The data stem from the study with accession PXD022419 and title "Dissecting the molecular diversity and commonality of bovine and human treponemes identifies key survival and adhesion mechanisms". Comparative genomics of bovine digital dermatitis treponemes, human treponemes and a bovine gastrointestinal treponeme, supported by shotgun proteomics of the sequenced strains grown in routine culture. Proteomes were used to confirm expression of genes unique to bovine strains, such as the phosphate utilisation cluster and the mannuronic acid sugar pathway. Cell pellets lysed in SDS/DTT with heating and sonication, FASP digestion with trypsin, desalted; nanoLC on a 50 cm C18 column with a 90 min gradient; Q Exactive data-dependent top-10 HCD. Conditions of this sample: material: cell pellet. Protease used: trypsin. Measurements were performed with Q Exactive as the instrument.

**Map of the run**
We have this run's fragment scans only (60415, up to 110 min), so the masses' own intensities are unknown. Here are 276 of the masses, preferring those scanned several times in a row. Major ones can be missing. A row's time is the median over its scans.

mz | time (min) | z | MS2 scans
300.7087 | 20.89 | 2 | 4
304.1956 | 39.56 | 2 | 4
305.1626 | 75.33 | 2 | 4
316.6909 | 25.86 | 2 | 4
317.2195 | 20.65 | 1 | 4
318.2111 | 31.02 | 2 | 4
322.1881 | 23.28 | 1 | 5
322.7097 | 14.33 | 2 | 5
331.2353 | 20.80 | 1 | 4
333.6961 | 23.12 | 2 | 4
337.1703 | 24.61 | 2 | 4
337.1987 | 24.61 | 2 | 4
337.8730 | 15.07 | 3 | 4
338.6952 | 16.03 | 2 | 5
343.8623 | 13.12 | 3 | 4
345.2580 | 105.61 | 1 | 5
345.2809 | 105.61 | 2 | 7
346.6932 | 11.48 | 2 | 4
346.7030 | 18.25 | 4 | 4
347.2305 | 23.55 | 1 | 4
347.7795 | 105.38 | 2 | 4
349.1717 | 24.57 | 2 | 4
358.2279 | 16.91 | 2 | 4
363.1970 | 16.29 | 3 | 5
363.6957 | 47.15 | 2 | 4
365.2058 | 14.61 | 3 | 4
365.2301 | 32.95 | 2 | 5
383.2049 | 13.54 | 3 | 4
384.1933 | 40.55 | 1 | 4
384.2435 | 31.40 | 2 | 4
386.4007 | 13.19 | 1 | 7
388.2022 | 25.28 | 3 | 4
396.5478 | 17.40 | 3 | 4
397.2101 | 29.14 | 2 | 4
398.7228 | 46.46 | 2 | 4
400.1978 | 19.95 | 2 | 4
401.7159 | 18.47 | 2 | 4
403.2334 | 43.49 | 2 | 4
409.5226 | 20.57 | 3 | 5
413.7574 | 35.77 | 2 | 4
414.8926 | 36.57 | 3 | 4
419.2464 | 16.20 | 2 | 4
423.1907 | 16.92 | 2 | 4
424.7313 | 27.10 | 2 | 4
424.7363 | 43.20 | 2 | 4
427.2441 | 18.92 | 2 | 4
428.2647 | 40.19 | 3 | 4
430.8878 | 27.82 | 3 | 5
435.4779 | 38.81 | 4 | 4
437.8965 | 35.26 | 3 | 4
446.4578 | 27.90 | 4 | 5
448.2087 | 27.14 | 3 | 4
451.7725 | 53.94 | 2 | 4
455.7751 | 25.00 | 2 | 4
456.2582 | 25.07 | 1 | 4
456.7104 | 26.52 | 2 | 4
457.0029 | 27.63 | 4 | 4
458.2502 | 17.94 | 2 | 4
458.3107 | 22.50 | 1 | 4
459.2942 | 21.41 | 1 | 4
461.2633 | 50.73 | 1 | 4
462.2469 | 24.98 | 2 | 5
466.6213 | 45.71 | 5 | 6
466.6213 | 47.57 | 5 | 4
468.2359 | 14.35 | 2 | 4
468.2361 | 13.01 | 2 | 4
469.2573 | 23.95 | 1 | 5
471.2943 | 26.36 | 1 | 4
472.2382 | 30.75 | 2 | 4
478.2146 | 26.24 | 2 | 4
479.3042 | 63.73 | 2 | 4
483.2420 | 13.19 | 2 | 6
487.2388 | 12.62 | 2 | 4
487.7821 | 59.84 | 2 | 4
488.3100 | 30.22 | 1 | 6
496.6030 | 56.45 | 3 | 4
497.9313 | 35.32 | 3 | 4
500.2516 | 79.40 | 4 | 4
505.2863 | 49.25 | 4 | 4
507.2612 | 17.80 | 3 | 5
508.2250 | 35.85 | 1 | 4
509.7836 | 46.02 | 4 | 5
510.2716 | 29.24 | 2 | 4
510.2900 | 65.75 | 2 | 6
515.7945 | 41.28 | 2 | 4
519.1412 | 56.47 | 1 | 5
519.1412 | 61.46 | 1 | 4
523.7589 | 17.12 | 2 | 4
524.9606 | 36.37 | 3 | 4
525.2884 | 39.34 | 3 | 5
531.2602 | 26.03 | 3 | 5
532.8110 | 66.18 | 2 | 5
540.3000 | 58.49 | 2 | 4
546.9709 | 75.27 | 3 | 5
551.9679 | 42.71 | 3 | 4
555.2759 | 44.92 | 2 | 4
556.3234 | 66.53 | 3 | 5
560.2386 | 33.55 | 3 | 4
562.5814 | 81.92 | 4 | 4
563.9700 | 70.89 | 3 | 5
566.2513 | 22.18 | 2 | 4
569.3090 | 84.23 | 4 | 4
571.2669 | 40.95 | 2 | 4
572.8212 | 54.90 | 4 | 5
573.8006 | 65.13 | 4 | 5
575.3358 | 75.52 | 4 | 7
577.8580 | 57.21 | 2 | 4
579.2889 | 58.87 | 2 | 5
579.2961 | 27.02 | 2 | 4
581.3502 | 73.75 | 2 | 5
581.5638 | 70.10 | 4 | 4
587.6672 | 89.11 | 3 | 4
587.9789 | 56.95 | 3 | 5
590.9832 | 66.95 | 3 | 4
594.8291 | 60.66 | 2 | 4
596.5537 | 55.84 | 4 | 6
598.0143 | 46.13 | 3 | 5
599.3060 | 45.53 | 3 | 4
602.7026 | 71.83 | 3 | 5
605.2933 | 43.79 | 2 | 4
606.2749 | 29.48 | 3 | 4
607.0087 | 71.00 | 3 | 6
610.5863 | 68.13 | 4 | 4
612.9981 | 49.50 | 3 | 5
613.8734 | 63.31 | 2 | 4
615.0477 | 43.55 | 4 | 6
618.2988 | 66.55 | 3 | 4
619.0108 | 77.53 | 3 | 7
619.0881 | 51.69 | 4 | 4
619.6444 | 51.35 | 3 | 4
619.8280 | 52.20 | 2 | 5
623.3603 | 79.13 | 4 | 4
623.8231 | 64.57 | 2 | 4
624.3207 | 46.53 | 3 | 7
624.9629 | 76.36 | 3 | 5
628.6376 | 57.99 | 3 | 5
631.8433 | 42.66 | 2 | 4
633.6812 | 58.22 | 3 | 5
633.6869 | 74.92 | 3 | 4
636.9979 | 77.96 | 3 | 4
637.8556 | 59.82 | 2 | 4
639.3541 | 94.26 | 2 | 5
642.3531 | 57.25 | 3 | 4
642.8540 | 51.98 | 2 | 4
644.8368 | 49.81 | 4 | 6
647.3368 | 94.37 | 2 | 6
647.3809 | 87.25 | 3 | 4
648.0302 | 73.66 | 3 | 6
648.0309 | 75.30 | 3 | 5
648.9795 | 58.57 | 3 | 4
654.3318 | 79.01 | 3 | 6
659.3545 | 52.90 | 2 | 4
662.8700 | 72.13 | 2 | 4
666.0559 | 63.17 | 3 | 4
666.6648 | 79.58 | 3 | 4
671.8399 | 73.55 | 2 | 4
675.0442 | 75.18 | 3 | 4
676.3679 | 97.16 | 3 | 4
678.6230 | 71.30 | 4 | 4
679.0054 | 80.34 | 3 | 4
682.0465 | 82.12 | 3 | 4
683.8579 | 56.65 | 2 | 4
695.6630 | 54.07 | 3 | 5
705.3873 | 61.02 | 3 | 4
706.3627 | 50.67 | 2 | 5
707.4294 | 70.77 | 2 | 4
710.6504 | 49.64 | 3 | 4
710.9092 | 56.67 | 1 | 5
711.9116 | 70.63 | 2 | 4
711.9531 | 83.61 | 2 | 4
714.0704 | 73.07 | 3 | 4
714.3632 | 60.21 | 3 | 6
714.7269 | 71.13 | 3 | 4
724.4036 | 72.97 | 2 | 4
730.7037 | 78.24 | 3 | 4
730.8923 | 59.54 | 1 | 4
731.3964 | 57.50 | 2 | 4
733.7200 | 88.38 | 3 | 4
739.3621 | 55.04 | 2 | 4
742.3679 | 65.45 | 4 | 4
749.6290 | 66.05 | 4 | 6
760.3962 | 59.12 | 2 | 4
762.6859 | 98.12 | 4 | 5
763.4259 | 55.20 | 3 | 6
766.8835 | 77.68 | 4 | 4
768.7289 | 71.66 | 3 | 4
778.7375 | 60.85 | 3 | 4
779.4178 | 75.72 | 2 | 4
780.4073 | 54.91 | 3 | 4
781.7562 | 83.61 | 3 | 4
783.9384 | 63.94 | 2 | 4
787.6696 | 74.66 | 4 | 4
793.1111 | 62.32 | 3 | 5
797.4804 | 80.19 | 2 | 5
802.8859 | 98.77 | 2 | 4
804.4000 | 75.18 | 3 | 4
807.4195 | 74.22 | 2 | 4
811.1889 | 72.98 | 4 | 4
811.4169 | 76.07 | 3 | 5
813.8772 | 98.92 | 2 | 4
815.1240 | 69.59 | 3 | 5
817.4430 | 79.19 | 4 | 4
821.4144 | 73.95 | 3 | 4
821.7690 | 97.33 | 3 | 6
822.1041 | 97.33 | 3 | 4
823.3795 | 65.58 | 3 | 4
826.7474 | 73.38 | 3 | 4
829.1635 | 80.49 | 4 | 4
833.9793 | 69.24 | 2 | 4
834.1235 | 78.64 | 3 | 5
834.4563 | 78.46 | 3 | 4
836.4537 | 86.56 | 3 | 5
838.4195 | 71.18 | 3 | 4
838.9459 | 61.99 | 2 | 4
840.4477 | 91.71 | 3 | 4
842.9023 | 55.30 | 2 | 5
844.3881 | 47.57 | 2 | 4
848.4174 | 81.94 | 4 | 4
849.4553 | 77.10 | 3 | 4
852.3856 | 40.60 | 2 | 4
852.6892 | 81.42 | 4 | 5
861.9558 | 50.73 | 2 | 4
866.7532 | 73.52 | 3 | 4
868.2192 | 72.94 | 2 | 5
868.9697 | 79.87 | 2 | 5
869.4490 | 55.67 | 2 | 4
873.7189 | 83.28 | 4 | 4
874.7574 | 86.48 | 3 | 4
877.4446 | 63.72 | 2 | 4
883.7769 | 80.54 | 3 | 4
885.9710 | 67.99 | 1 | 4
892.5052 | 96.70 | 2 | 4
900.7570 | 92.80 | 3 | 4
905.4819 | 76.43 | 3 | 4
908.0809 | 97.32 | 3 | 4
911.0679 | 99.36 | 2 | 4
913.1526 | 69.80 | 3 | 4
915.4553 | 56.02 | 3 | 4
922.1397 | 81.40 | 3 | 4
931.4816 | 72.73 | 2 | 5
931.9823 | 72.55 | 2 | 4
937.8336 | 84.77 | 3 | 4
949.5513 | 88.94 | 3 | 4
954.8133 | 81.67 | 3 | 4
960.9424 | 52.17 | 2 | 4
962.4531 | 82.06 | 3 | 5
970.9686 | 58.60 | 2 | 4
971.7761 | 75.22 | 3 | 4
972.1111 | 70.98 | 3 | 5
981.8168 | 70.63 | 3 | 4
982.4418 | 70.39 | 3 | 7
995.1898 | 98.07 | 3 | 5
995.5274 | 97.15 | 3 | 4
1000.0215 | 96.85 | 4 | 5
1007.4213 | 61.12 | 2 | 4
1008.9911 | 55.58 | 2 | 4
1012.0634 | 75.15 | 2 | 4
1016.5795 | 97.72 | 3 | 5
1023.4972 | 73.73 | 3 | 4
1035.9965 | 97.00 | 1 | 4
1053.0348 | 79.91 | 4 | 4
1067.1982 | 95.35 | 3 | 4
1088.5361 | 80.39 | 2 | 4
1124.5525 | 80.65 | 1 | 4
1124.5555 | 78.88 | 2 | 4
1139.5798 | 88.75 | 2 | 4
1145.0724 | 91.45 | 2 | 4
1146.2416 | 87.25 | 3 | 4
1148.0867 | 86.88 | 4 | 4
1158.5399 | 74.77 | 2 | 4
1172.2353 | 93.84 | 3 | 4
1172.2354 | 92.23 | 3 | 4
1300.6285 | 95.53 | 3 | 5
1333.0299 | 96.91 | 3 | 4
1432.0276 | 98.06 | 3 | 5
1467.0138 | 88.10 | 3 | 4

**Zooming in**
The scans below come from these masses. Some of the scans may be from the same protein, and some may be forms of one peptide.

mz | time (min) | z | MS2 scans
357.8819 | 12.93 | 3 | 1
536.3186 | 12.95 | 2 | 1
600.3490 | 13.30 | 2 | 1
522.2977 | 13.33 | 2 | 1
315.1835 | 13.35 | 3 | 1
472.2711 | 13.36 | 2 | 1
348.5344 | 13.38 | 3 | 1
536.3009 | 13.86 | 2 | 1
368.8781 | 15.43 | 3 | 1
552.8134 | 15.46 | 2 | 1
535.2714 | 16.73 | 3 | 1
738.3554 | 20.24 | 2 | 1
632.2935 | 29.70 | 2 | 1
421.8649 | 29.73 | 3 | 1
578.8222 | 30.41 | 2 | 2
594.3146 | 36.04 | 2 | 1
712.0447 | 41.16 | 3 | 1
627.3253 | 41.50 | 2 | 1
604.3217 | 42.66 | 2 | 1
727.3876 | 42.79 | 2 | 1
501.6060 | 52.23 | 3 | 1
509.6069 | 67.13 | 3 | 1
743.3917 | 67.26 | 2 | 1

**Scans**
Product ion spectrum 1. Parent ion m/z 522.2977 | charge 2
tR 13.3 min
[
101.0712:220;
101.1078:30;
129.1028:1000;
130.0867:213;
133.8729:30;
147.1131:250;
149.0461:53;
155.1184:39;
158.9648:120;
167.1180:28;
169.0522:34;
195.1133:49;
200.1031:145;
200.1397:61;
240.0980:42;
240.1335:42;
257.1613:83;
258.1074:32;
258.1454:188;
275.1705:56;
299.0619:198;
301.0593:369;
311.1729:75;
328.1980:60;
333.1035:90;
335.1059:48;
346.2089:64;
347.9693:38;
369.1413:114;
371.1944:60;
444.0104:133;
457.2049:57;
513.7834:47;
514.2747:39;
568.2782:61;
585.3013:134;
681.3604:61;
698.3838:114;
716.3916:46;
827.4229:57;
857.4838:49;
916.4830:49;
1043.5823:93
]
Match: KAQQELAQK [secure]
From: Tetratricopeptide repeat protein (Modular protein) (TPHV1_40136, A0A0B7GVW0, Treponema phagedenis)
Marked peaks:
m/z 101.07: immonium Q
m/z 101.11: a1+
m/z 129.10: y1-H2O+
m/z 130.09: y1-NH3+
m/z 147.11: y1+
m/z 200.14: b2+
m/z 257.16: y2-H2O+
m/z 258.15: y2-NH3+
m/z 275.17: y2+
m/z 311.17: b3-NH3+
m/z 328.20: b3+
m/z 346.21: y3+
m/z 371.19: internal QEL
m/z 457.20: internal AQQE
m/z 513.78: parent-NH3++
m/z 568.28: b5-NH3+
m/z 585.30: b5+
m/z 681.36: b6-NH3+
m/z 698.38: b6+
m/z 716.39: y6+
m/z 827.42: y7-NH3+
m/z 1043.58: parent+

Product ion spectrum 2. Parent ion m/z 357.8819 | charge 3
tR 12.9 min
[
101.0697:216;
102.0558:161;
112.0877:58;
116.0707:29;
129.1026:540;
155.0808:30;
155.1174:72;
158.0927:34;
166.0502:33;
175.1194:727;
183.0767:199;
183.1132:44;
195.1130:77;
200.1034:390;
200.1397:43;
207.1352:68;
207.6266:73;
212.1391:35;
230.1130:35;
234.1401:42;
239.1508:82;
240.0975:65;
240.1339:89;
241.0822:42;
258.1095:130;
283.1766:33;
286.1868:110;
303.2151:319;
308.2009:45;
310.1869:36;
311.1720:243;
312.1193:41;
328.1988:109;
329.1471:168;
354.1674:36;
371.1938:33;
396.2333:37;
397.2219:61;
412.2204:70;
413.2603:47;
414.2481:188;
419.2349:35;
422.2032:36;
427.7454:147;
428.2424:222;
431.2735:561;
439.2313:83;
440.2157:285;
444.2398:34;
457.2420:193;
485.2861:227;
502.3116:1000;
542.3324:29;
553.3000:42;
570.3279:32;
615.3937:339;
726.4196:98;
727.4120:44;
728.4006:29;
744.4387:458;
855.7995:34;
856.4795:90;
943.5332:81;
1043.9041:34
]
Match: KAQELAQKR [secure]
From: Tetratricopeptide repeat protein (Modular protein) (TPHV1_40136, A0A0B7GVW0, Treponema phagedenis)
Marked peaks:
m/z 101.07: immonium Q
m/z 102.06: immonium E
m/z 112.09: immonium R-NH3
m/z 158.09: y1-NH3+
m/z 175.12: y1+
m/z 183.11: b2-NH3+
m/z 200.10: internal AQ
m/z 200.14: b2+
m/z 207.63: y3-NH3++
m/z 230.11: internal QE-CO
m/z 240.10: internal QE-H2O
m/z 258.11: internal QE
m/z 286.19: y2-NH3+
m/z 303.22: y2+
m/z 308.20: y5++
m/z 310.19: b3-H2O+
m/z 311.17: b3-NH3+
m/z 328.20: b3+
m/z 329.15: internal AQE
m/z 371.19: internal QEL
m/z 413.26: y3-H2O+
m/z 414.25: y3-NH3+
m/z 427.75: y7-H2O++
m/z 428.24: y7-NH3++
m/z 431.27: y3+
m/z 439.23: b4-H2O+
m/z 440.22: b4-NH3+
m/z 457.24: b4+
m/z 485.29: y4-NH3+
m/z 502.31: y4+
m/z 542.33: a5+
m/z 553.30: b5-NH3+
m/z 570.33: b5+
m/z 615.39: y5+
m/z 727.41: y6-NH3+
m/z 744.44: y6+
m/z 943.53: y8+

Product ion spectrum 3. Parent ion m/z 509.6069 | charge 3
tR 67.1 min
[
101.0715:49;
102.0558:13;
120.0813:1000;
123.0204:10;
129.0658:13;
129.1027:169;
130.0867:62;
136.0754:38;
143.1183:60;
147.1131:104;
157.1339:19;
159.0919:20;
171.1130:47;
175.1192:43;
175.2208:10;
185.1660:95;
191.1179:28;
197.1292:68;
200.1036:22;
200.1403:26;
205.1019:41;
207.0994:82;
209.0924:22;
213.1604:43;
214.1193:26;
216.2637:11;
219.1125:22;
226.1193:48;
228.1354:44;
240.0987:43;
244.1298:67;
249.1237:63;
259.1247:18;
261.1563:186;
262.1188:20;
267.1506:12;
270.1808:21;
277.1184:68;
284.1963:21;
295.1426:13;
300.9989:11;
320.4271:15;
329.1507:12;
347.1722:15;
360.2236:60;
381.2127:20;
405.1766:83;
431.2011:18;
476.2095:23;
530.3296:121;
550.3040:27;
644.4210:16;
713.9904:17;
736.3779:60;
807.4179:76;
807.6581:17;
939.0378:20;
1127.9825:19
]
Match: FEQAFFNLGLVNK [secure]
From: Tetratricopeptide repeat protein (Modular protein) (TPHV1_40136, A0A0B7GVW0, Treponema phagedenis)
Marked peaks:
m/z 101.07: immonium Q
m/z 102.06: immonium E
m/z 120.08: immonium F
m/z 129.10: y1-H2O+
m/z 130.09: y1-NH3+
m/z 143.12: internal LG-CO
m/z 147.11: y1+
m/z 171.11: internal LG
m/z 185.17: internal LV-CO
m/z 191.12: internal AF-CO
m/z 200.10: internal QA
m/z 200.14: internal NL-CO
m/z 213.16: internal LV
m/z 214.12: internal VN
m/z 219.11: internal AF
m/z 228.14: internal NL
m/z 244.13: y2-NH3+
m/z 249.12: a2+
m/z 261.16: y2+
m/z 262.12: internal FN
m/z 267.15: internal FF-CO
m/z 270.18: internal GLV
m/z 277.12: b2+
m/z 284.20: internal LGL
m/z 295.14: internal FF
m/z 347.17: internal QAF
m/z 360.22: y3+
m/z 405.18: b3+
m/z 476.21: b4+
m/z 530.33: y5+

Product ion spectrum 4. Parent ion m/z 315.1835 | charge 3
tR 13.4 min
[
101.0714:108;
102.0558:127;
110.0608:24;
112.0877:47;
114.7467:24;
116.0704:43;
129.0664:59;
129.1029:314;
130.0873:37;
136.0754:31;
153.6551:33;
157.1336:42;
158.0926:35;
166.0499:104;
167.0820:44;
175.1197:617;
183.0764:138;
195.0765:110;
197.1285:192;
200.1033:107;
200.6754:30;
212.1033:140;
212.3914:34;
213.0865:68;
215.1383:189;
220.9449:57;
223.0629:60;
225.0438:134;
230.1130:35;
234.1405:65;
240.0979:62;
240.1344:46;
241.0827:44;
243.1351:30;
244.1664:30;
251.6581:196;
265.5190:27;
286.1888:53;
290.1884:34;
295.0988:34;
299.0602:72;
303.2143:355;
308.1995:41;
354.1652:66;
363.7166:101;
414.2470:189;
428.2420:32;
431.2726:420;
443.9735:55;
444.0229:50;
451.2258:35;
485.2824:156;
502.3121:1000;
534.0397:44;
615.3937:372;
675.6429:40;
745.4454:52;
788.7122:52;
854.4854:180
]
Against scan 2, this peptide measures about 128.10 Da lighter. Shared peaks include scan 2's y1+, y2+, y3+, y4+, y5+ and y5++. Shifted by that mass: scan 2's b3+ to 200.10 (b2+ here).
Match: AQELAQKR [secure]
From: Tetratricopeptide repeat protein (Modular protein) (TPHV1_40136, A0A0B7GVW0, Treponema phagedenis)
Marked peaks:
m/z 101.07: immonium Q
m/z 102.06: immonium E
m/z 112.09: immonium R-NH3
m/z 158.09: y1-NH3+
m/z 175.12: y1+
m/z 183.08: b2-NH3+
m/z 200.10: b2+
m/z 215.14: internal EL-CO
m/z 243.14: internal EL
m/z 251.66: y4++
m/z 286.19: y2-NH3+
m/z 303.21: y2+
m/z 308.20: y5++
m/z 363.72: y6-H2O++
m/z 414.25: y3-NH3+
m/z 428.24: y7-NH3++
m/z 431.27: y3+
m/z 485.28: y4-NH3+
m/z 502.31: y4+
m/z 615.39: y5+
m/z 854.49: y7-H2O+

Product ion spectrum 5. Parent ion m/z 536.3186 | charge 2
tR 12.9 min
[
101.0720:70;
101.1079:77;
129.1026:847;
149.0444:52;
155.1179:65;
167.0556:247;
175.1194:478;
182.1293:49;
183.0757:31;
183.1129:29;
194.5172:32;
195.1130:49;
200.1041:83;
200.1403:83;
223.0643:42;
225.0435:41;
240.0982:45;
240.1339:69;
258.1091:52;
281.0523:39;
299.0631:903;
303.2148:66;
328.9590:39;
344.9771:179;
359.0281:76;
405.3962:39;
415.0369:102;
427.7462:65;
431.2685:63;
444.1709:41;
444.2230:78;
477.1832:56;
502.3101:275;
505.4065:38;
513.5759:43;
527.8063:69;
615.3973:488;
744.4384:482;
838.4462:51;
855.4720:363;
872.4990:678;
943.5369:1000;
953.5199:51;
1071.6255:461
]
The same neutral mass as scan 2, at another charge and at about the same time. Shared peaks include that scan's b2+, y1+, y2+, y3+, y4+, y5+, y6+ and y8+.
Match: KAQELAQKR [secure]
From: Tetratricopeptide repeat protein (Modular protein) (TPHV1_40136, A0A0B7GVW0, Treponema phagedenis)
Marked peaks:
m/z 101.07: immonium Q
m/z 101.11: a1+
m/z 175.12: y1+
m/z 182.13: b2-H2O+
m/z 183.11: b2-NH3+
m/z 200.10: internal AQ
m/z 200.14: b2+
m/z 240.10: internal QE-H2O
m/z 258.11: internal QE
m/z 303.21: y2+
m/z 427.75: y7-H2O++
m/z 431.27: y3+
m/z 502.31: y4+
m/z 527.81: parent-NH3++
m/z 615.40: y5+
m/z 744.44: y6+
m/z 855.47: y7-NH3+
m/z 872.50: y7+
m/z 943.54: y8+
m/z 1071.63: parent+

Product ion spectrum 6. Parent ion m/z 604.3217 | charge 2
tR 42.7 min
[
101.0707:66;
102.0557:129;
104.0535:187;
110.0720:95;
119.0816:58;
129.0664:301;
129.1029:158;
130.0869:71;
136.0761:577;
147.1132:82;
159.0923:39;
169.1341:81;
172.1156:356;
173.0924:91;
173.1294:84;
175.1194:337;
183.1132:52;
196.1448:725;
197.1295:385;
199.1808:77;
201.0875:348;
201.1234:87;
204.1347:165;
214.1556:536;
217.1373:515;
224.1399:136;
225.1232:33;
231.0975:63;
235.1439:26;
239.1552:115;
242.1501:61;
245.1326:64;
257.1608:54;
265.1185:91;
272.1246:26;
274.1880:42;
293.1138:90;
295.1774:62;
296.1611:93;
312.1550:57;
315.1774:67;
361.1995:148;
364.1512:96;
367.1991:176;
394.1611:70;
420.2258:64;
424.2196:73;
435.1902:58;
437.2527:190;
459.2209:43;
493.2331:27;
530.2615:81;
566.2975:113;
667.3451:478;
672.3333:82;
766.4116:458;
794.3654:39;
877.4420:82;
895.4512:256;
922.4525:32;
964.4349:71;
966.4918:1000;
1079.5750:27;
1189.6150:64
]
Match: QIAEVTEYVR [secure]
From: Tetratricopeptide repeat protein (Modular protein) (TPHV1_40136, A0A0B7GVW0, Treponema phagedenis)
Marked peaks:
m/z 101.07: a1+
m/z 102.06: immonium E
m/z 136.08: immonium Y
m/z 173.09: internal AE-CO
m/z 173.13: internal VT-CO
m/z 175.12: y1+
m/z 183.11: internal VT-H2O
m/z 201.09: internal AE
m/z 201.12: internal VT
m/z 214.16: a2+
m/z 224.14: b2-H2O+
m/z 225.12: b2-NH3+
m/z 231.10: internal TE
m/z 242.15: b2+
m/z 257.16: y2-NH3+
m/z 265.12: internal EY-CO
m/z 274.19: y2+
m/z 293.11: internal EY
m/z 295.18: b3-H2O+
m/z 296.16: b3-NH3+
m/z 394.16: internal TEY
m/z 420.23: y3-NH3+
m/z 424.22: b4-H2O+
m/z 437.25: y3+
m/z 493.23: internal VTEY
m/z 566.30: y4+
m/z 667.35: y5+
m/z 766.41: y6+
m/z 877.44: y7-H2O+
m/z 895.45: y7+
m/z 966.49: y8+
m/z 1079.58: y9+

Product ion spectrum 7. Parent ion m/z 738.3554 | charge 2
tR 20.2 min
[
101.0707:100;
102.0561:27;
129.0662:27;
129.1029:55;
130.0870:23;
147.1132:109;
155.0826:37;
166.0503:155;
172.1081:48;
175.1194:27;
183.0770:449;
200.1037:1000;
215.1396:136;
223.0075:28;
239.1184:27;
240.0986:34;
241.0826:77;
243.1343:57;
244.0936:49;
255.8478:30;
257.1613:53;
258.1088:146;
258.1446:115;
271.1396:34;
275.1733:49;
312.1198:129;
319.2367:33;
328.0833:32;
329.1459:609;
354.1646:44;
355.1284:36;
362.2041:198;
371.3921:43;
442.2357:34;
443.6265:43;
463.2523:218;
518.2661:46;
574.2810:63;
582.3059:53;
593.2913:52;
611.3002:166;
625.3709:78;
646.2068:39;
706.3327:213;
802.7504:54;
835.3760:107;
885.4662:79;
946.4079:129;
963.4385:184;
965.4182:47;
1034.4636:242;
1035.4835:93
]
Match: AQELAQENETSQK [secure]
From: Tetratricopeptide repeat protein (Modular protein) (TPHV1_40136, A0A0B7GVW0, Treponema phagedenis)
Marked peaks:
m/z 101.07: immonium Q
m/z 102.06: immonium E
m/z 129.10: y1-H2O+
m/z 130.09: y1-NH3+
m/z 147.11: y1+
m/z 172.11: a2+
m/z 183.08: b2-NH3+
m/z 200.10: b2+
m/z 215.14: internal EL-CO
m/z 240.10: internal QE-H2O
m/z 243.13: internal EL
m/z 244.09: internal EN
m/z 257.16: y2-H2O+
m/z 258.11: internal QE
m/z 258.14: y2-NH3+
m/z 275.17: y2+
m/z 312.12: b3-NH3+
m/z 329.15: b3+
m/z 362.20: y3+
m/z 442.24: b4+
m/z 463.25: y4+
m/z 574.28: y10++
m/z 706.33: y6+
m/z 835.38: y7+
m/z 946.41: y8-NH3+
m/z 963.44: y8+
m/z 1034.46: y9+

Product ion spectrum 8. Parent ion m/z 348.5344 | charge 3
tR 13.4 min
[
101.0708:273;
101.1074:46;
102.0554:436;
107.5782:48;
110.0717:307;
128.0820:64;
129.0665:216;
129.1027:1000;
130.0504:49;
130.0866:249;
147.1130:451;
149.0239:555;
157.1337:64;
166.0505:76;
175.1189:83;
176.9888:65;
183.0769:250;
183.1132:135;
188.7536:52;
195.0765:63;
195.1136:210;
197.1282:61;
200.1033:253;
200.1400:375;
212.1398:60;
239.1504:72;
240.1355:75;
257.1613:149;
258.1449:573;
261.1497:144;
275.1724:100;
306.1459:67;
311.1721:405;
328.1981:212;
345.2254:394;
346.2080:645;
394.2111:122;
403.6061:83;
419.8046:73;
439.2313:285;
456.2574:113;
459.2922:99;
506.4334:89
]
The same neutral mass as scan 1, at another charge and at about the same time. The peaks in common include scan 1's b2+, b3+, y1+, y2+ and y3+.
Match: KAQQELAQK [secure]
From: Tetratricopeptide repeat protein (Modular protein) (TPHV1_40136, A0A0B7GVW0, Treponema phagedenis)
Marked peaks:
m/z 101.07: immonium Q
m/z 101.11: a1+
m/z 102.06: immonium E
m/z 129.10: y1-H2O+
m/z 130.09: y1-NH3+
m/z 147.11: y1+
m/z 183.11: b2-NH3+
m/z 200.10: internal AQ
m/z 200.14: b2+
m/z 257.16: y2-H2O+
m/z 258.14: y2-NH3+
m/z 275.17: y2+
m/z 311.17: b3-NH3+
m/z 328.20: b3+
m/z 346.21: y3+
m/z 439.23: b4-NH3+
m/z 456.26: b4+
m/z 459.29: y4+

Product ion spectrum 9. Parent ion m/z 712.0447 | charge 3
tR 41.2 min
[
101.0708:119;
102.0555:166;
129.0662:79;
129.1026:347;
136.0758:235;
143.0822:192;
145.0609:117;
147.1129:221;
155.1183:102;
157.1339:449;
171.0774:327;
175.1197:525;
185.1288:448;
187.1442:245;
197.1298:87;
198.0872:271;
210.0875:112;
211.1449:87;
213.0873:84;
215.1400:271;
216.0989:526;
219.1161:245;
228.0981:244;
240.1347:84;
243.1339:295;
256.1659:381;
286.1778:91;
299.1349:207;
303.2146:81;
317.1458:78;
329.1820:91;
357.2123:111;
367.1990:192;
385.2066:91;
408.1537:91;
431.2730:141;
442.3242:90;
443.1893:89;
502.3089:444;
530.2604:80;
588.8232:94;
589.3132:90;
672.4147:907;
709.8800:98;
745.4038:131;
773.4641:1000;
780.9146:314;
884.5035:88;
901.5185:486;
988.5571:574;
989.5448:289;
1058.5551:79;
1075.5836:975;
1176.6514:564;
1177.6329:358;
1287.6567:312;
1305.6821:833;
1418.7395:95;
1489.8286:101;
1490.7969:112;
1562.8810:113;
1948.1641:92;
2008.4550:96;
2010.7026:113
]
Match: GSTNTIAAIETSSQTGLAQKR [secure]
From: Tetratricopeptide repeat protein (Modular protein) (TPHV1_40136, A0A0B7GVW0, Treponema phagedenis)
Marked peaks:
m/z 101.07: immonium Q
m/z 102.06: immonium E
m/z 143.08: internal AA
m/z 145.06: b2+
m/z 157.13: internal IA-CO
m/z 175.12: y1+
m/z 185.13: internal IA
m/z 187.14: internal TI-CO
m/z 197.13: internal TI-H2O
m/z 198.09: internal TN-H2O
m/z 215.14: internal TI
m/z 216.10: internal TN
m/z 228.10: b3-H2O+
m/z 243.13: internal IE
m/z 256.17: internal IAA
m/z 286.18: internal TIA
m/z 299.13: internal TNT-H2O
m/z 303.21: y2+
m/z 317.15: internal TNT
m/z 329.18: internal NTI
m/z 357.21: internal TIAA
m/z 385.21: internal AAIE
m/z 431.27: y3+
m/z 443.19: b5-H2O+
m/z 502.31: y4+
m/z 588.82: y11++
m/z 672.41: y6+
m/z 709.88: y13++
m/z 745.40: y14++
m/z 773.46: y7+
m/z 780.91: y15++
m/z 884.50: y8-NH3+
m/z 901.52: y8+
m/z 988.56: y9+
m/z 1058.56: y10-NH3+
m/z 1075.58: y10+
m/z 1176.65: y11+
m/z 1287.66: y12-H2O+
m/z 1305.68: y12+
m/z 1418.74: y13+

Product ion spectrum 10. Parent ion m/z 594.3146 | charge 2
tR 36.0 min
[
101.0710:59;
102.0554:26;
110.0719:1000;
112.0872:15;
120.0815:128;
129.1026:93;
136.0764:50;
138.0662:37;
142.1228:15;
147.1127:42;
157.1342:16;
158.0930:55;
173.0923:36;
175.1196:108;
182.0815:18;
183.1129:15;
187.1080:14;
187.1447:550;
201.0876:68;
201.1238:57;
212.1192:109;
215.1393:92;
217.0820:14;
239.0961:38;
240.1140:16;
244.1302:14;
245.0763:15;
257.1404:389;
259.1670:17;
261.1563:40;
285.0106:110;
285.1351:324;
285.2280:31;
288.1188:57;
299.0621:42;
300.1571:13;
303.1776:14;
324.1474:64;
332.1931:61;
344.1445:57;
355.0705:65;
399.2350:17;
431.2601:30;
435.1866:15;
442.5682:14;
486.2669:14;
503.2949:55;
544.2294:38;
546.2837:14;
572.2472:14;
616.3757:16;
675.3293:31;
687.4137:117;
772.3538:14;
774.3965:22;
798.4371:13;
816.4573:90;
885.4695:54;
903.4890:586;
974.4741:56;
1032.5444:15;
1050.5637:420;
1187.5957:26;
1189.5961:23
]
Match: HFSEAISLGAR [secure]
From: Tetratricopeptide repeat protein (Modular protein) (TPHV1_40136, A0A0B7GVW0, Treponema phagedenis)
Marked peaks:
m/z 102.06: immonium E
m/z 110.07: immonium H
m/z 112.09: immonium R-NH3
m/z 120.08: immonium F
m/z 158.09: y1-NH3+
m/z 173.09: internal EA-CO
m/z 175.12: y1+
m/z 183.11: internal IS-H2O
m/z 201.09: internal EA
m/z 201.12: internal IS
m/z 217.08: internal SE
m/z 257.14: a2+
m/z 285.14: b2+
m/z 288.12: internal SEA
m/z 303.18: y3+
m/z 399.24: y4-NH3+
m/z 435.19: internal FSEA
m/z 486.27: y5-NH3+
m/z 503.29: y5+
m/z 572.25: b5+
m/z 616.38: y6+
m/z 687.41: y7+
m/z 772.35: b7+
m/z 798.44: y8-H2O+
m/z 816.46: y8+
m/z 885.47: y9-H2O+
m/z 903.49: y9+
m/z 1032.54: y10-H2O+
m/z 1050.56: y10+
Looks chimeric with: TIAEVEDVANK/2 at m/z 594.81, with y1+ 147.11, b2+ 215.14, y2+ 261.16, y3+ 332.19, y4+ 431.26, y6+ 675.33, y7+ 774.40, y9+ 974.47

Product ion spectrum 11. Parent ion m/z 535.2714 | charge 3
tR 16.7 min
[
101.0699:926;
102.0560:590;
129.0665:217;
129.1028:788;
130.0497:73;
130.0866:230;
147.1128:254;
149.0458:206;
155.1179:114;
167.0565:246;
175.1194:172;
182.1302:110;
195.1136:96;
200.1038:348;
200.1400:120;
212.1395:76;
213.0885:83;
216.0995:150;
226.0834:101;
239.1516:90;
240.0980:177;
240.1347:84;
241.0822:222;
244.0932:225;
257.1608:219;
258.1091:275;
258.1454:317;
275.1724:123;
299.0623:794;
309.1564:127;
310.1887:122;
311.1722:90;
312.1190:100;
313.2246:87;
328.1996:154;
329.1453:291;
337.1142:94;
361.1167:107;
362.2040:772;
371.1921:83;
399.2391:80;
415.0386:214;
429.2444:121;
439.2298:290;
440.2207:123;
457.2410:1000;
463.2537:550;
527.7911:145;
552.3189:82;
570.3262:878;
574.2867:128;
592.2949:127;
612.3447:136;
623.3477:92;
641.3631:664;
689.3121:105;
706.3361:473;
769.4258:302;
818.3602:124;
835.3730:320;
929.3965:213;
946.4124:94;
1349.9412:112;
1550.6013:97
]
Compared with scan 7, this peptide measures about 128.10 Da heavier. Recurring here: scan 7's y1+, y2+, y3+, y4+, y6+, y7+ and y10++. Shifted by that mass: that scan's b2+ to 328.20 (b3+ here), b3+ to 457.24 (b4+ here), b4+ to 570.33 (b5+ here).
Match: KAQELAQENETSQK [secure]
From: Tetratricopeptide repeat protein (Modular protein) (TPHV1_40136, A0A0B7GVW0, Treponema phagedenis)
Marked peaks:
m/z 101.07: immonium Q
m/z 102.06: immonium E
m/z 129.10: y1-H2O+
m/z 130.09: y1-NH3+
m/z 147.11: y1+
m/z 182.13: b2-H2O+
m/z 200.10: internal AQ
m/z 200.14: b2+
m/z 216.10: internal SQ
m/z 226.08: internal EN-H2O
m/z 240.10: internal QE-H2O
m/z 244.09: internal EN
m/z 257.16: y2-H2O+
m/z 258.11: internal QE
m/z 258.15: y2-NH3+
m/z 275.17: y2+
m/z 310.19: b3-H2O+
m/z 311.17: b3-NH3+
m/z 328.20: b3+
m/z 329.15: internal AQE
m/z 362.20: y3+
m/z 371.19: internal QEL
m/z 429.24: a4+
m/z 439.23: b4-H2O+
m/z 440.22: b4-NH3+
m/z 457.24: b4+
m/z 463.25: y4+
m/z 552.32: b5-H2O+
m/z 570.33: b5+
m/z 574.29: y10++
m/z 592.29: y5+
m/z 623.35: b6-H2O+
m/z 641.36: b6+
m/z 689.31: y6-NH3+
m/z 706.34: y6+
m/z 769.43: b7+
m/z 818.36: y7-NH3+
m/z 835.37: y7+
m/z 946.41: y8-NH3+

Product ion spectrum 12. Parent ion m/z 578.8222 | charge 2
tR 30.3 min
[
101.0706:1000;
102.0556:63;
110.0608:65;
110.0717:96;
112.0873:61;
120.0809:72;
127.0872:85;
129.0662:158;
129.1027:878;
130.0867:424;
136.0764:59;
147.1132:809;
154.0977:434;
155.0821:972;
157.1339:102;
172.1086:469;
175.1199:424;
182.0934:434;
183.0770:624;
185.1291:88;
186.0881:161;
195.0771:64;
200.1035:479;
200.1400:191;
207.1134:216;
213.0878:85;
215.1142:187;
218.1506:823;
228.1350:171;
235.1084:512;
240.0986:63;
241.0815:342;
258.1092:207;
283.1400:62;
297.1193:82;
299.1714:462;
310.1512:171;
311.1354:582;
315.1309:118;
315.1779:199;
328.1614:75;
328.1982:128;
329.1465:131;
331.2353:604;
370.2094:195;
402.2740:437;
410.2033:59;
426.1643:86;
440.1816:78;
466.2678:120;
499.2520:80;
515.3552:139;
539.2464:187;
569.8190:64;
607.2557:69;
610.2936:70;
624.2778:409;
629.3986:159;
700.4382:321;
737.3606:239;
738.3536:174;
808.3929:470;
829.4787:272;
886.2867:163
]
Match: QAQEANLALAK [secure]
From: Tetratricopeptide repeat protein (Modular protein) (TPHV1_40136, A0A0B7GVW0, Treponema phagedenis)
Marked peaks:
m/z 101.07: a1+
m/z 102.06: immonium E
m/z 129.10: y1-H2O+
m/z 130.09: y1-NH3+
m/z 147.11: y1+
m/z 157.13: internal LA-CO
m/z 172.11: a2+
m/z 182.09: b2-H2O+
m/z 183.08: b2-NH3+
m/z 185.13: internal LA
m/z 186.09: internal AN
m/z 200.10: b2+
m/z 200.14: y2-H2O+
m/z 218.15: y2+
m/z 228.14: internal NL
m/z 240.10: internal QE-H2O
m/z 258.11: internal QE
m/z 297.12: internal EAN-H2O
m/z 299.17: internal ANL
m/z 310.15: b3-H2O+
m/z 311.14: b3-NH3+
m/z 315.13: internal EAN
m/z 328.16: b3+
m/z 329.15: internal AQE
m/z 331.24: y3+
m/z 370.21: internal ANLA
m/z 402.27: y4+
m/z 440.18: b4-NH3+
m/z 515.36: y5+
m/z 569.82: parent-H2O++
m/z 624.28: b6-H2O+
m/z 629.40: y6+
m/z 700.44: y7+
m/z 737.36: b7-H2O+
m/z 808.39: b8-H2O+
m/z 829.48: y8+

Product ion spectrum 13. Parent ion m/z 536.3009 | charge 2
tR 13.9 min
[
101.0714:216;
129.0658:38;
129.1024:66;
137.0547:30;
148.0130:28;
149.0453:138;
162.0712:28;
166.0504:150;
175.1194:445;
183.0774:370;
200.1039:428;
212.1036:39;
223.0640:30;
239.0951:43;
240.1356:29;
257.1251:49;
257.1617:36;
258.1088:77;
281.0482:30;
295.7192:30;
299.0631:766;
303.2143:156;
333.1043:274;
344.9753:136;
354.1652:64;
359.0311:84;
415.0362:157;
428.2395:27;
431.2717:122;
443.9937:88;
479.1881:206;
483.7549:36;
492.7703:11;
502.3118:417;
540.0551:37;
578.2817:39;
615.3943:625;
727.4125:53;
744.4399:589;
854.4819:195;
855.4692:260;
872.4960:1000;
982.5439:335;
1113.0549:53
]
Match: AQQELAQKR [secure]
From: Tetratricopeptide repeat protein (Modular protein) (TPHV1_40136, A0A0B7GVW0, Treponema phagedenis)
Marked peaks:
m/z 101.07: immonium Q
m/z 175.12: y1+
m/z 183.08: b2-NH3+
m/z 200.10: b2+
m/z 257.13: internal QQ
m/z 257.16: internal QK
m/z 258.11: internal QE
m/z 303.21: y2+
m/z 428.24: y7-NH3++
m/z 431.27: y3+
m/z 502.31: y4+
m/z 615.39: y5+
m/z 727.41: y6-NH3+
m/z 744.44: y6+
m/z 854.48: y7-H2O+
m/z 855.47: y7-NH3+
m/z 872.50: y7+
m/z 982.54: y8-H2O+

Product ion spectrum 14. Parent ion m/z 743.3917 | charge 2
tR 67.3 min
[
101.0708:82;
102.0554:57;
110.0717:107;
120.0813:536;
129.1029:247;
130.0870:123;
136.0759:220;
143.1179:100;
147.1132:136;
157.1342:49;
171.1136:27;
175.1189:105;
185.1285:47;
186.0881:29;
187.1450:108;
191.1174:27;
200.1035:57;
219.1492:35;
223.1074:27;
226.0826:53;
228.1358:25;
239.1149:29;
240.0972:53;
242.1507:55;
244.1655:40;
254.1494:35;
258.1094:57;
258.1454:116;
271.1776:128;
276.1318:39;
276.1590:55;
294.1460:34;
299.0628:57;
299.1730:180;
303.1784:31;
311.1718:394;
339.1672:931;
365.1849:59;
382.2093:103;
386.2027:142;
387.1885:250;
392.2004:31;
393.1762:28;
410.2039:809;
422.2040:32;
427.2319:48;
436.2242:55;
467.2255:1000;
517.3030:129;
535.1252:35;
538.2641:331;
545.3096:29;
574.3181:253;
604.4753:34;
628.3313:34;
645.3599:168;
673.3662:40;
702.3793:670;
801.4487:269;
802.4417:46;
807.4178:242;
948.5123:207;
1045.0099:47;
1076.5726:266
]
Match: [-17.0265]-QNLAGAFVGAGLQEK [secure]
From: Tetratricopeptide repeat protein (Modular protein) (TPHV1_40136, A0A0B7GVW0, Treponema phagedenis)
Marked peaks:
m/z 101.07: immonium Q
m/z 102.06: immonium E
m/z 120.08: immonium F
m/z 129.10: y1-H2O+
m/z 130.09: y1-NH3+
m/z 143.12: internal GL-CO
m/z 147.11: y1+
m/z 157.13: internal LA-CO
m/z 171.11: internal GL
m/z 185.13: internal LA
m/z 186.09: internal GAG
m/z 200.10: internal AGA
m/z 226.08: b2+
m/z 228.14: internal NL
m/z 240.10: internal QE-H2O
m/z 242.15: internal LQ
m/z 258.11: internal QE
m/z 258.15: y2-H2O+
m/z 276.16: y2+
m/z 299.17: internal NLA
m/z 311.17: a3+
m/z 339.17: b3+
m/z 382.21: a4+
m/z 386.20: y3-H2O+
m/z 387.19: y3-NH3+
m/z 393.18: b4-NH3+
m/z 410.20: b4+
m/z 467.23: b5+
m/z 517.30: y4+
m/z 538.26: b6+
m/z 574.32: y5+
m/z 628.33: y6-NH3+
m/z 645.36: y6+
m/z 702.38: y7+
m/z 801.45: y8+
m/z 948.51: y9+
m/z 1076.57: y11+

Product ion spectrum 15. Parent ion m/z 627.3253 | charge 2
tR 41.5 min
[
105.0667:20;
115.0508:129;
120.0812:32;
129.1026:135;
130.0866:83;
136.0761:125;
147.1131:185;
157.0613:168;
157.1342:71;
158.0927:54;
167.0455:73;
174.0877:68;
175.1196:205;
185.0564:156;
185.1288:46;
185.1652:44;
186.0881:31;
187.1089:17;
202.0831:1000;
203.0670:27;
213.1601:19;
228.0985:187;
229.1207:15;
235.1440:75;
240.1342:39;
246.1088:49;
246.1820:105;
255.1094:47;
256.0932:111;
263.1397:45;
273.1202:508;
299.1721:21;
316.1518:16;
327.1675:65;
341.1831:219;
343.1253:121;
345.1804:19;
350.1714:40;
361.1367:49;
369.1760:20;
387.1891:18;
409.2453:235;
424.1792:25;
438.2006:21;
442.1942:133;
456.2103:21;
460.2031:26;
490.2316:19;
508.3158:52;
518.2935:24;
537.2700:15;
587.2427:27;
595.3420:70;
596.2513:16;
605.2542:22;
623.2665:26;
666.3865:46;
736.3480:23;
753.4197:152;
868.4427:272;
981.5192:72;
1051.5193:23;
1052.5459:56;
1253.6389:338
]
Match: SNALDSASVYVK [secure]
From: Tetratricopeptide repeat protein (Modular protein) (TPHV1_40136, A0A0B7GVW0, Treponema phagedenis)
Marked peaks:
m/z 129.10: y1-H2O+
m/z 130.09: y1-NH3+
m/z 136.08: immonium Y
m/z 147.11: y1+
m/z 157.13: internal AL-CO
m/z 158.09: internal NA-CO
m/z 174.09: a2+
m/z 185.06: b2-NH3+
m/z 185.13: internal AL
m/z 186.09: internal NA
m/z 187.11: internal SV
m/z 202.08: b2+
m/z 203.07: internal DS
m/z 228.10: internal SAS-H2O
m/z 229.12: internal LD
m/z 235.14: internal VY-CO
m/z 246.11: internal SAS
m/z 246.18: y2+
m/z 255.11: b3-H2O+
m/z 256.09: b3-NH3+
m/z 263.14: internal VY
m/z 273.12: b3+
m/z 299.17: internal NAL
m/z 316.15: internal LDS
m/z 345.18: internal SASV
m/z 350.17: internal SVY
m/z 361.14: internal DSAS
m/z 369.18: b4-NH3+
m/z 387.19: internal ALDS
m/z 409.25: y3+
m/z 508.32: y4+
m/z 595.34: y5+
m/z 666.39: y6+
m/z 753.42: y7+
m/z 868.44: y8+
m/z 981.52: y9+
m/z 1253.64: parent+

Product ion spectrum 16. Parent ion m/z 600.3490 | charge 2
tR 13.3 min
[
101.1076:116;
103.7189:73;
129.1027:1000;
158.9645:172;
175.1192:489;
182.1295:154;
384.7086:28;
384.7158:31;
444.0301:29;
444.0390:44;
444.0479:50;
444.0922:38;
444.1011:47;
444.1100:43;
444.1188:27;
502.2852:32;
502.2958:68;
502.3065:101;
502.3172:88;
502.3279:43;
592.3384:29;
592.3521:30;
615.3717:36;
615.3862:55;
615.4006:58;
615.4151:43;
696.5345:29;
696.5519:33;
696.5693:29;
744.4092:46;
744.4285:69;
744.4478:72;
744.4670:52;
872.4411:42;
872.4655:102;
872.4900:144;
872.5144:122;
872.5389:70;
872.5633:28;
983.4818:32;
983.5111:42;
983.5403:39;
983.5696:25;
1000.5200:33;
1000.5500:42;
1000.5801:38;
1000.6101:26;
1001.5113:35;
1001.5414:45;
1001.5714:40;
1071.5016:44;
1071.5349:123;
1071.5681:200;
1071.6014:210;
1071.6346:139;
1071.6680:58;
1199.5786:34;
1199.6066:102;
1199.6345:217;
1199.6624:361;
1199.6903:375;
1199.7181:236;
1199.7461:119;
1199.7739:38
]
Against scan 13, the neutral mass is about 128.10 Da heavier. Shared peaks include that scan's y1+, y4+, y5+, y6+ and y7+.
Match: KAQQELAQKR [secure]
From: Tetratricopeptide repeat protein (Modular protein) (TPHV1_40136, A0A0B7GVW0, Treponema phagedenis)
Marked peaks:
m/z 101.11: a1+
m/z 175.12: y1+
m/z 182.13: b2-H2O+
m/z 502.31: y4+
m/z 615.40: y5+
m/z 744.43: y6+
m/z 872.49: y7+
m/z 983.54: y8-NH3+
m/z 1000.55: y8+
m/z 1071.60: y9+

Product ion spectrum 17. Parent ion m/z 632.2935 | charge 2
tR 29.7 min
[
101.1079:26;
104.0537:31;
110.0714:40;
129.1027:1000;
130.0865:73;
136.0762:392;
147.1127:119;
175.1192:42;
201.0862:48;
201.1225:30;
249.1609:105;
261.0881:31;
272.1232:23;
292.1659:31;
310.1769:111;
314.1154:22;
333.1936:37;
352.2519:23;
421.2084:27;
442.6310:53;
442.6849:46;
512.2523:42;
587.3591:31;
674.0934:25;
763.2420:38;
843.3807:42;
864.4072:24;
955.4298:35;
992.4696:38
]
Match: YKEMAEAMYK [secure]
From: Tetratricopeptide repeat protein (Modular protein) (TPHV1_40136, A0A0B7GVW0, Treponema phagedenis)
Marked peaks:
m/z 101.11: immonium K
m/z 104.05: immonium M
m/z 129.10: y1-H2O+
m/z 130.09: y1-NH3+
m/z 136.08: immonium Y
m/z 147.11: y1+
m/z 272.12: internal AEA
m/z 292.17: b2+
m/z 310.18: y2+
m/z 421.21: b3+
m/z 512.25: y4+
m/z 843.38: y7+

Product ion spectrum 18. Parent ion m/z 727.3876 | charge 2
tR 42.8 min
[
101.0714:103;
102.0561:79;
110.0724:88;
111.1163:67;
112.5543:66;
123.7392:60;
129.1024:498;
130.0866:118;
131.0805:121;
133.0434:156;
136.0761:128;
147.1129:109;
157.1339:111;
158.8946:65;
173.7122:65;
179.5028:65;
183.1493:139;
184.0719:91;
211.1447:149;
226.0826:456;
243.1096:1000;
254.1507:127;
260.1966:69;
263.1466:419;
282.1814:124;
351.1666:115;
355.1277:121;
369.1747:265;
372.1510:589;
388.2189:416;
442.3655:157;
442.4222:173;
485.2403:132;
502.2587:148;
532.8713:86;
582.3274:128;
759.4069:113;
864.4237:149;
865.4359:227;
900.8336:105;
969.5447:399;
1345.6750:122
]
Match: NQELPIASVNPSGK [secure]
From: Tetratricopeptide repeat protein (Modular protein) (TPHV1_40136, A0A0B7GVW0, Treponema phagedenis)
Marked peaks:
m/z 101.07: immonium Q
m/z 102.06: immonium E
m/z 129.10: y1-H2O+
m/z 130.09: y1-NH3+
m/z 147.11: y1+
m/z 183.15: internal LP-CO
m/z 211.14: internal LP
m/z 226.08: b2-NH3+
m/z 243.11: b2+
m/z 282.18: internal PIA
m/z 355.13: b3-NH3+
m/z 372.15: b3+
m/z 388.22: y4+
m/z 485.24: b4+
m/z 502.26: y5+
m/z 582.33: internal PIASVN
m/z 759.41: y8+
m/z 969.54: y10+

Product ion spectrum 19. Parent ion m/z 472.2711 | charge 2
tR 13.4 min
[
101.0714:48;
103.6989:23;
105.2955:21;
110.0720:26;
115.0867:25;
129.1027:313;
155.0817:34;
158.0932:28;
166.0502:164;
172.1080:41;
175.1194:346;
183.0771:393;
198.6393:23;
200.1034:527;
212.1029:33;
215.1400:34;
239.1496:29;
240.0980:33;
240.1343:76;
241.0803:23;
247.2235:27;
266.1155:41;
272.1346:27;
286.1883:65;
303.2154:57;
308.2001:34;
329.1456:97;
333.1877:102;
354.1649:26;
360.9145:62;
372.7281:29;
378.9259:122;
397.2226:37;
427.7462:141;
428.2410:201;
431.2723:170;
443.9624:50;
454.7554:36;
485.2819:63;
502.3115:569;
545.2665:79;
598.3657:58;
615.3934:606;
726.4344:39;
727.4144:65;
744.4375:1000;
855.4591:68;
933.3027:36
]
The same neutral mass as scan 4, in a different charge state and at about the same time. Shared peaks include that scan's b2+, y1+, y2+, y3+, y4+, y5+ and y5++.
Match: AQELAQKR [secure]
From: Tetratricopeptide repeat protein (Modular protein) (TPHV1_40136, A0A0B7GVW0, Treponema phagedenis)
Marked peaks:
m/z 101.07: immonium Q
m/z 158.09: y1-NH3+
m/z 172.11: a2+
m/z 175.12: y1+
m/z 183.08: b2-NH3+
m/z 200.10: b2+
m/z 286.19: y2-NH3+
m/z 303.22: y2+
m/z 308.20: y5++
m/z 329.15: b3+
m/z 372.73: y6++
m/z 427.75: y7-H2O++
m/z 428.24: y7-NH3++
m/z 431.27: y3+
m/z 485.28: y4-NH3+
m/z 502.31: y4+
m/z 598.37: y5-NH3+
m/z 615.39: y5+
m/z 726.43: y6-H2O+
m/z 727.41: y6-NH3+
m/z 744.44: y6+
m/z 855.46: y7-NH3+

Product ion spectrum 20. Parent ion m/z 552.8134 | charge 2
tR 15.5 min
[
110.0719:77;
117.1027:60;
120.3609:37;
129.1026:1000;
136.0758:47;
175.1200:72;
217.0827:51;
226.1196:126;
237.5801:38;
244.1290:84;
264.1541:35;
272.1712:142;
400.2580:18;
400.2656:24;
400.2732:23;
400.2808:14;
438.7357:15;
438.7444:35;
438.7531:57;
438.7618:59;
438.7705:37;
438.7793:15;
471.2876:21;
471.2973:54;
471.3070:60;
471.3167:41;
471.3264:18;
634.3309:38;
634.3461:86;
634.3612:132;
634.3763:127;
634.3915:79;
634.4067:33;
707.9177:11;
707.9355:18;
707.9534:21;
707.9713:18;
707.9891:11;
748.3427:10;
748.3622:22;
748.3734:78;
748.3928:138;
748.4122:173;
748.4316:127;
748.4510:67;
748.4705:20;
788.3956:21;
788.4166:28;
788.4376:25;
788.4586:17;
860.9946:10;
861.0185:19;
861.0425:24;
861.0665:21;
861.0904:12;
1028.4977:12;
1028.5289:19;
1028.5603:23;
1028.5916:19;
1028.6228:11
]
Match: LDKNYAKPR [secure]
From: Tetratricopeptide repeat protein (Modular protein) (TPHV1_40136, A0A0B7GVW0, Treponema phagedenis)
Marked peaks:
m/z 136.08: immonium Y
m/z 175.12: y1+
m/z 272.17: y2+
m/z 400.27: y3+
m/z 438.75: y7++
m/z 471.31: y4+
m/z 634.33: b5+
m/z 634.36: y5+
m/z 748.41: y6+

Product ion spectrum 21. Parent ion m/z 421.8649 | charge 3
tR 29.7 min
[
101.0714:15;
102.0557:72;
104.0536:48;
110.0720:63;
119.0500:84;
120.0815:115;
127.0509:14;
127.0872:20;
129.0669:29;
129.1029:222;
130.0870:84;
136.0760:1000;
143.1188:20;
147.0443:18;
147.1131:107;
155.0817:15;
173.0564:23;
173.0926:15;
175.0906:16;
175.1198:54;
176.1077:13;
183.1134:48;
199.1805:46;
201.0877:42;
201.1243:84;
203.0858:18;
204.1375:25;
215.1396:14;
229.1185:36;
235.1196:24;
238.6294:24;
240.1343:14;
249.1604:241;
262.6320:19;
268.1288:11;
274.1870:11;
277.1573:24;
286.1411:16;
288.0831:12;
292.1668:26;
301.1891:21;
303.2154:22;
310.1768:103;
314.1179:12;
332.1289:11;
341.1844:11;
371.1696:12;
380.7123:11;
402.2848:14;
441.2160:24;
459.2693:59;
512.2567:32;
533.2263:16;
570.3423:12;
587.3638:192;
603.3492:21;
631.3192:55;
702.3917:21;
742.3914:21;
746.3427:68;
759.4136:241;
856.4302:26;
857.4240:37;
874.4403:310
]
The same neutral mass as scan 17, at another charge and at about the same time. The peaks in common include scan 17's b2+, y1+, y2+ and y4+.
Match: YKEMAEAMYK [secure]
From: Tetratricopeptide repeat protein (Modular protein) (TPHV1_40136, A0A0B7GVW0, Treponema phagedenis)
Marked peaks:
m/z 102.06: immonium E
m/z 104.05: immonium M
m/z 129.10: y1-H2O+
m/z 130.09: y1-NH3+
m/z 136.08: immonium Y
m/z 147.11: y1+
m/z 292.17: b2+
m/z 310.18: y2+
m/z 314.12: internal EMA-H2O
m/z 332.13: internal EMA
m/z 441.22: y3+
m/z 512.26: y4+
Looks chimeric with: YIIDGDGQVRK/3 at m/z 421.90, with b2+ 277.16, y2+ 303.22, y3+ 402.28, y5+ 587.36, y6+ 702.39, y7+ 759.41, y8+ 874.44

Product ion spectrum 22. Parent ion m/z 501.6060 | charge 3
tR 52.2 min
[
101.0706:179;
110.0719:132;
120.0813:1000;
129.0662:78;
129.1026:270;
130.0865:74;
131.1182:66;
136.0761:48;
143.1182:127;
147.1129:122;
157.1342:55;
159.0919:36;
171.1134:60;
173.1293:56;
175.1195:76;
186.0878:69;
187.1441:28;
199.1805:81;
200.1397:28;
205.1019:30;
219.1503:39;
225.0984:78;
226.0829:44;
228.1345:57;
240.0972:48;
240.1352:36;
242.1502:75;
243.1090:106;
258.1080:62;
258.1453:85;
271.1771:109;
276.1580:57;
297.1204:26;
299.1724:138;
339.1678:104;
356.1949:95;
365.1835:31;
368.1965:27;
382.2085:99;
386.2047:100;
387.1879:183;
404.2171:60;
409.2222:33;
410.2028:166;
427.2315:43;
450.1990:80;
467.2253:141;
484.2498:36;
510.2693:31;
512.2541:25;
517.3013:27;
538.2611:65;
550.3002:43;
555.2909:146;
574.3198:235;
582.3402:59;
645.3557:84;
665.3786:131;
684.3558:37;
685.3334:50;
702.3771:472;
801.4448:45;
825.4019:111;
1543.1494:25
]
Compared with scan 14, this peptide measures about 17.03 Da heavier. The peaks in common include scan 14's y1+, y2+, y4+, y5+, y6+, y7+ and y8+. Moved by the same mass: scan 14's b2+ to 243.11, b3+ to 356.19, b4+ to 427.23, b5+ to 484.25, b6+ to 555.29.
Match: QNLAGAFVGAGLQEK [secure]
From: Tetratricopeptide repeat protein (Modular protein) (TPHV1_40136, A0A0B7GVW0, Treponema phagedenis)
Marked peaks:
m/z 101.07: a1+
m/z 120.08: immonium F
m/z 129.07: internal AG
m/z 129.10: y1-H2O+
m/z 130.09: y1-NH3+
m/z 143.12: internal GL-CO
m/z 147.11: y1+
m/z 171.11: internal GL
m/z 186.09: internal GAG
m/z 200.14: internal NL-CO
m/z 225.10: b2-H2O+
m/z 226.08: b2-NH3+
m/z 228.13: internal NL
m/z 240.10: internal QE-H2O
m/z 242.15: internal LQ
m/z 243.11: b2+
m/z 258.11: internal QE
m/z 258.15: y2-H2O+
m/z 276.16: y2+
m/z 299.17: internal NLA
m/z 339.17: b3-NH3+
m/z 356.19: b3+
m/z 386.20: y3-H2O+
m/z 387.19: y3-NH3+
m/z 404.22: y3+
m/z 409.22: b4-H2O+
m/z 410.20: b4-NH3+
m/z 427.23: b4+
m/z 467.23: b5-NH3+
m/z 484.25: b5+
m/z 517.30: y4+
m/z 538.26: b6-NH3+
m/z 555.29: b6+
m/z 574.32: y5+
m/z 645.36: y6+
m/z 684.36: b7-H2O+
m/z 685.33: b7-NH3+
m/z 702.38: y7+
m/z 801.44: y8+

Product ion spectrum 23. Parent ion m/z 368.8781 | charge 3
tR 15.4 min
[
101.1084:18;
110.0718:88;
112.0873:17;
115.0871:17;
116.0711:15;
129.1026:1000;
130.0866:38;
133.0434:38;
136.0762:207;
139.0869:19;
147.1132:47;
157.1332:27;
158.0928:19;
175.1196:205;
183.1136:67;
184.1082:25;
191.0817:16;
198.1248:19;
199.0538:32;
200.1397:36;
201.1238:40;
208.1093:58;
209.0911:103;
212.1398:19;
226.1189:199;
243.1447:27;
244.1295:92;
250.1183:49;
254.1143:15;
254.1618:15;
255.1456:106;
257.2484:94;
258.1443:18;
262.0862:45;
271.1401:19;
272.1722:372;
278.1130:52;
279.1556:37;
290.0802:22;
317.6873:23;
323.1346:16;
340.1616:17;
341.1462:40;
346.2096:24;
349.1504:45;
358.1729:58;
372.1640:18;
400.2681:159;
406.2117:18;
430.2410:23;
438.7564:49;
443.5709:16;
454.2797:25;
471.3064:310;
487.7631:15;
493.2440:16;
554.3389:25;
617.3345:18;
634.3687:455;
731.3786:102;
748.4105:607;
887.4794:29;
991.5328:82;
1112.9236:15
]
Same neutral mass as scan 20, in a different charge state and at about the same time. The peaks in common include that scan's y1+, y2+, y3+, y4+, y5+, y6+ and y7++.
Match: LDKNYAKPR [secure]
From: Tetratricopeptide repeat protein (Modular protein) (TPHV1_40136, A0A0B7GVW0, Treponema phagedenis)
Marked peaks:
m/z 101.11: immonium K
m/z 112.09: immonium R-NH3
m/z 136.08: immonium Y
m/z 158.09: y1-NH3+
m/z 175.12: y1+
m/z 200.14: internal AK
m/z 201.12: a2+
m/z 243.14: internal KN
m/z 244.13: internal DK
m/z 250.12: internal NY-CO
m/z 254.16: y2-H2O+
m/z 255.15: y2-NH3+
m/z 272.17: y2+
m/z 278.11: internal NY
m/z 317.69: y5++
m/z 349.15: internal NYA
m/z 358.17: internal DKN
m/z 400.27: y3+
m/z 406.21: internal KNY
m/z 430.24: y7-NH3++
m/z 438.76: y7++
m/z 454.28: y4-NH3+
m/z 471.31: y4+
m/z 634.37: y5+
m/z 731.38: y6-NH3+
m/z 748.41: y6+
m/z 991.53: y8+

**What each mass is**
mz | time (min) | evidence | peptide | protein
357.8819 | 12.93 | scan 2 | KAQELAQKR | Tetratricopeptide repeat protein (Modular protein) (A0A0B7GVW0)
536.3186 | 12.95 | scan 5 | KAQELAQKR | Tetratricopeptide repeat protein (Modular protein) (A0A0B7GVW0)
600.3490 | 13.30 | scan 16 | KAQQELAQKR | Tetratricopeptide repeat protein (Modular protein) (A0A0B7GVW0)
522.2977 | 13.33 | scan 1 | KAQQELAQK | Tetratricopeptide repeat protein (Modular protein) (A0A0B7GVW0)
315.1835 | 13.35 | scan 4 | AQELAQKR | Tetratricopeptide repeat protein (Modular protein) (A0A0B7GVW0)
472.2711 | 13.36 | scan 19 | AQELAQKR | Tetratricopeptide repeat protein (Modular protein) (A0A0B7GVW0)
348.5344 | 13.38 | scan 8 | KAQQELAQK | Tetratricopeptide repeat protein (Modular protein) (A0A0B7GVW0)
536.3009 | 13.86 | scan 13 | AQQELAQKR | Tetratricopeptide repeat protein (Modular protein) (A0A0B7GVW0)
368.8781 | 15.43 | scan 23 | LDKNYAKPR | Tetratricopeptide repeat protein (Modular protein) (A0A0B7GVW0)
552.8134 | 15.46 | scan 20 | LDKNYAKPR | Tetratricopeptide repeat protein (Modular protein) (A0A0B7GVW0)
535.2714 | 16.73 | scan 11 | KAQELAQENETSQK | Tetratricopeptide repeat protein (Modular protein) (A0A0B7GVW0)
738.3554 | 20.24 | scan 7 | AQELAQENETSQK | Tetratricopeptide repeat protein (Modular protein) (A0A0B7GVW0)
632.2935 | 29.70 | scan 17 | YKEMAEAMYK | Tetratricopeptide repeat protein (Modular protein) (A0A0B7GVW0)
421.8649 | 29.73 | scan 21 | YKEMAEAMYK | Tetratricopeptide repeat protein (Modular protein) (A0A0B7GVW0)
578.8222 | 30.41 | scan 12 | QAQEANLALAK | Tetratricopeptide repeat protein (Modular protein) (A0A0B7GVW0)
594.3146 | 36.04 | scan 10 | HFSEAISLGAR | Tetratricopeptide repeat protein (Modular protein) (A0A0B7GVW0)
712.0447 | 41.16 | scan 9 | GSTNTIAAIETSSQTGLAQKR | Tetratricopeptide repeat protein (Modular protein) (A0A0B7GVW0)
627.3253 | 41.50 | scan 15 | SNALDSASVYVK | Tetratricopeptide repeat protein (Modular protein) (A0A0B7GVW0)
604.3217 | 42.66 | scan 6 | QIAEVTEYVR | Tetratricopeptide repeat protein (Modular protein) (A0A0B7GVW0)
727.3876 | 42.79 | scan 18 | NQELPIASVNPSGK | Tetratricopeptide repeat protein (Modular protein) (A0A0B7GVW0)
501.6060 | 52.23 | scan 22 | QNLAGAFVGAGLQEK | Tetratricopeptide repeat protein (Modular protein) (A0A0B7GVW0)
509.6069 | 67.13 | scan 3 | FEQAFFNLGLVNK | Tetratricopeptide repeat protein (Modular protein) (A0A0B7GVW0)
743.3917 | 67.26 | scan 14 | [-17.0265]-QNLAGAFVGAGLQEK | Tetratricopeptide repeat protein (Modular protein) (A0A0B7GVW0)

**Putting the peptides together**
- Scans 1, 2, 3, 4, 5, 6, 7, 8, 9, 10, 11, 12, 13, 14, 15, 16, 17, 18, 19, 20, 21, 22 and 23: 17 peptides of Tetratricopeptide repeat protein (Modular protein) (TPHV1_40136, A0A0B7GVW0, Treponema phagedenis). These scans cover residues 34-47, 90-100, 149-169, 174-182, 200-209, 512-535, 572-581, 593-604, 681-693, 772-782, 847-855 and 924-938 of its 1000 residues.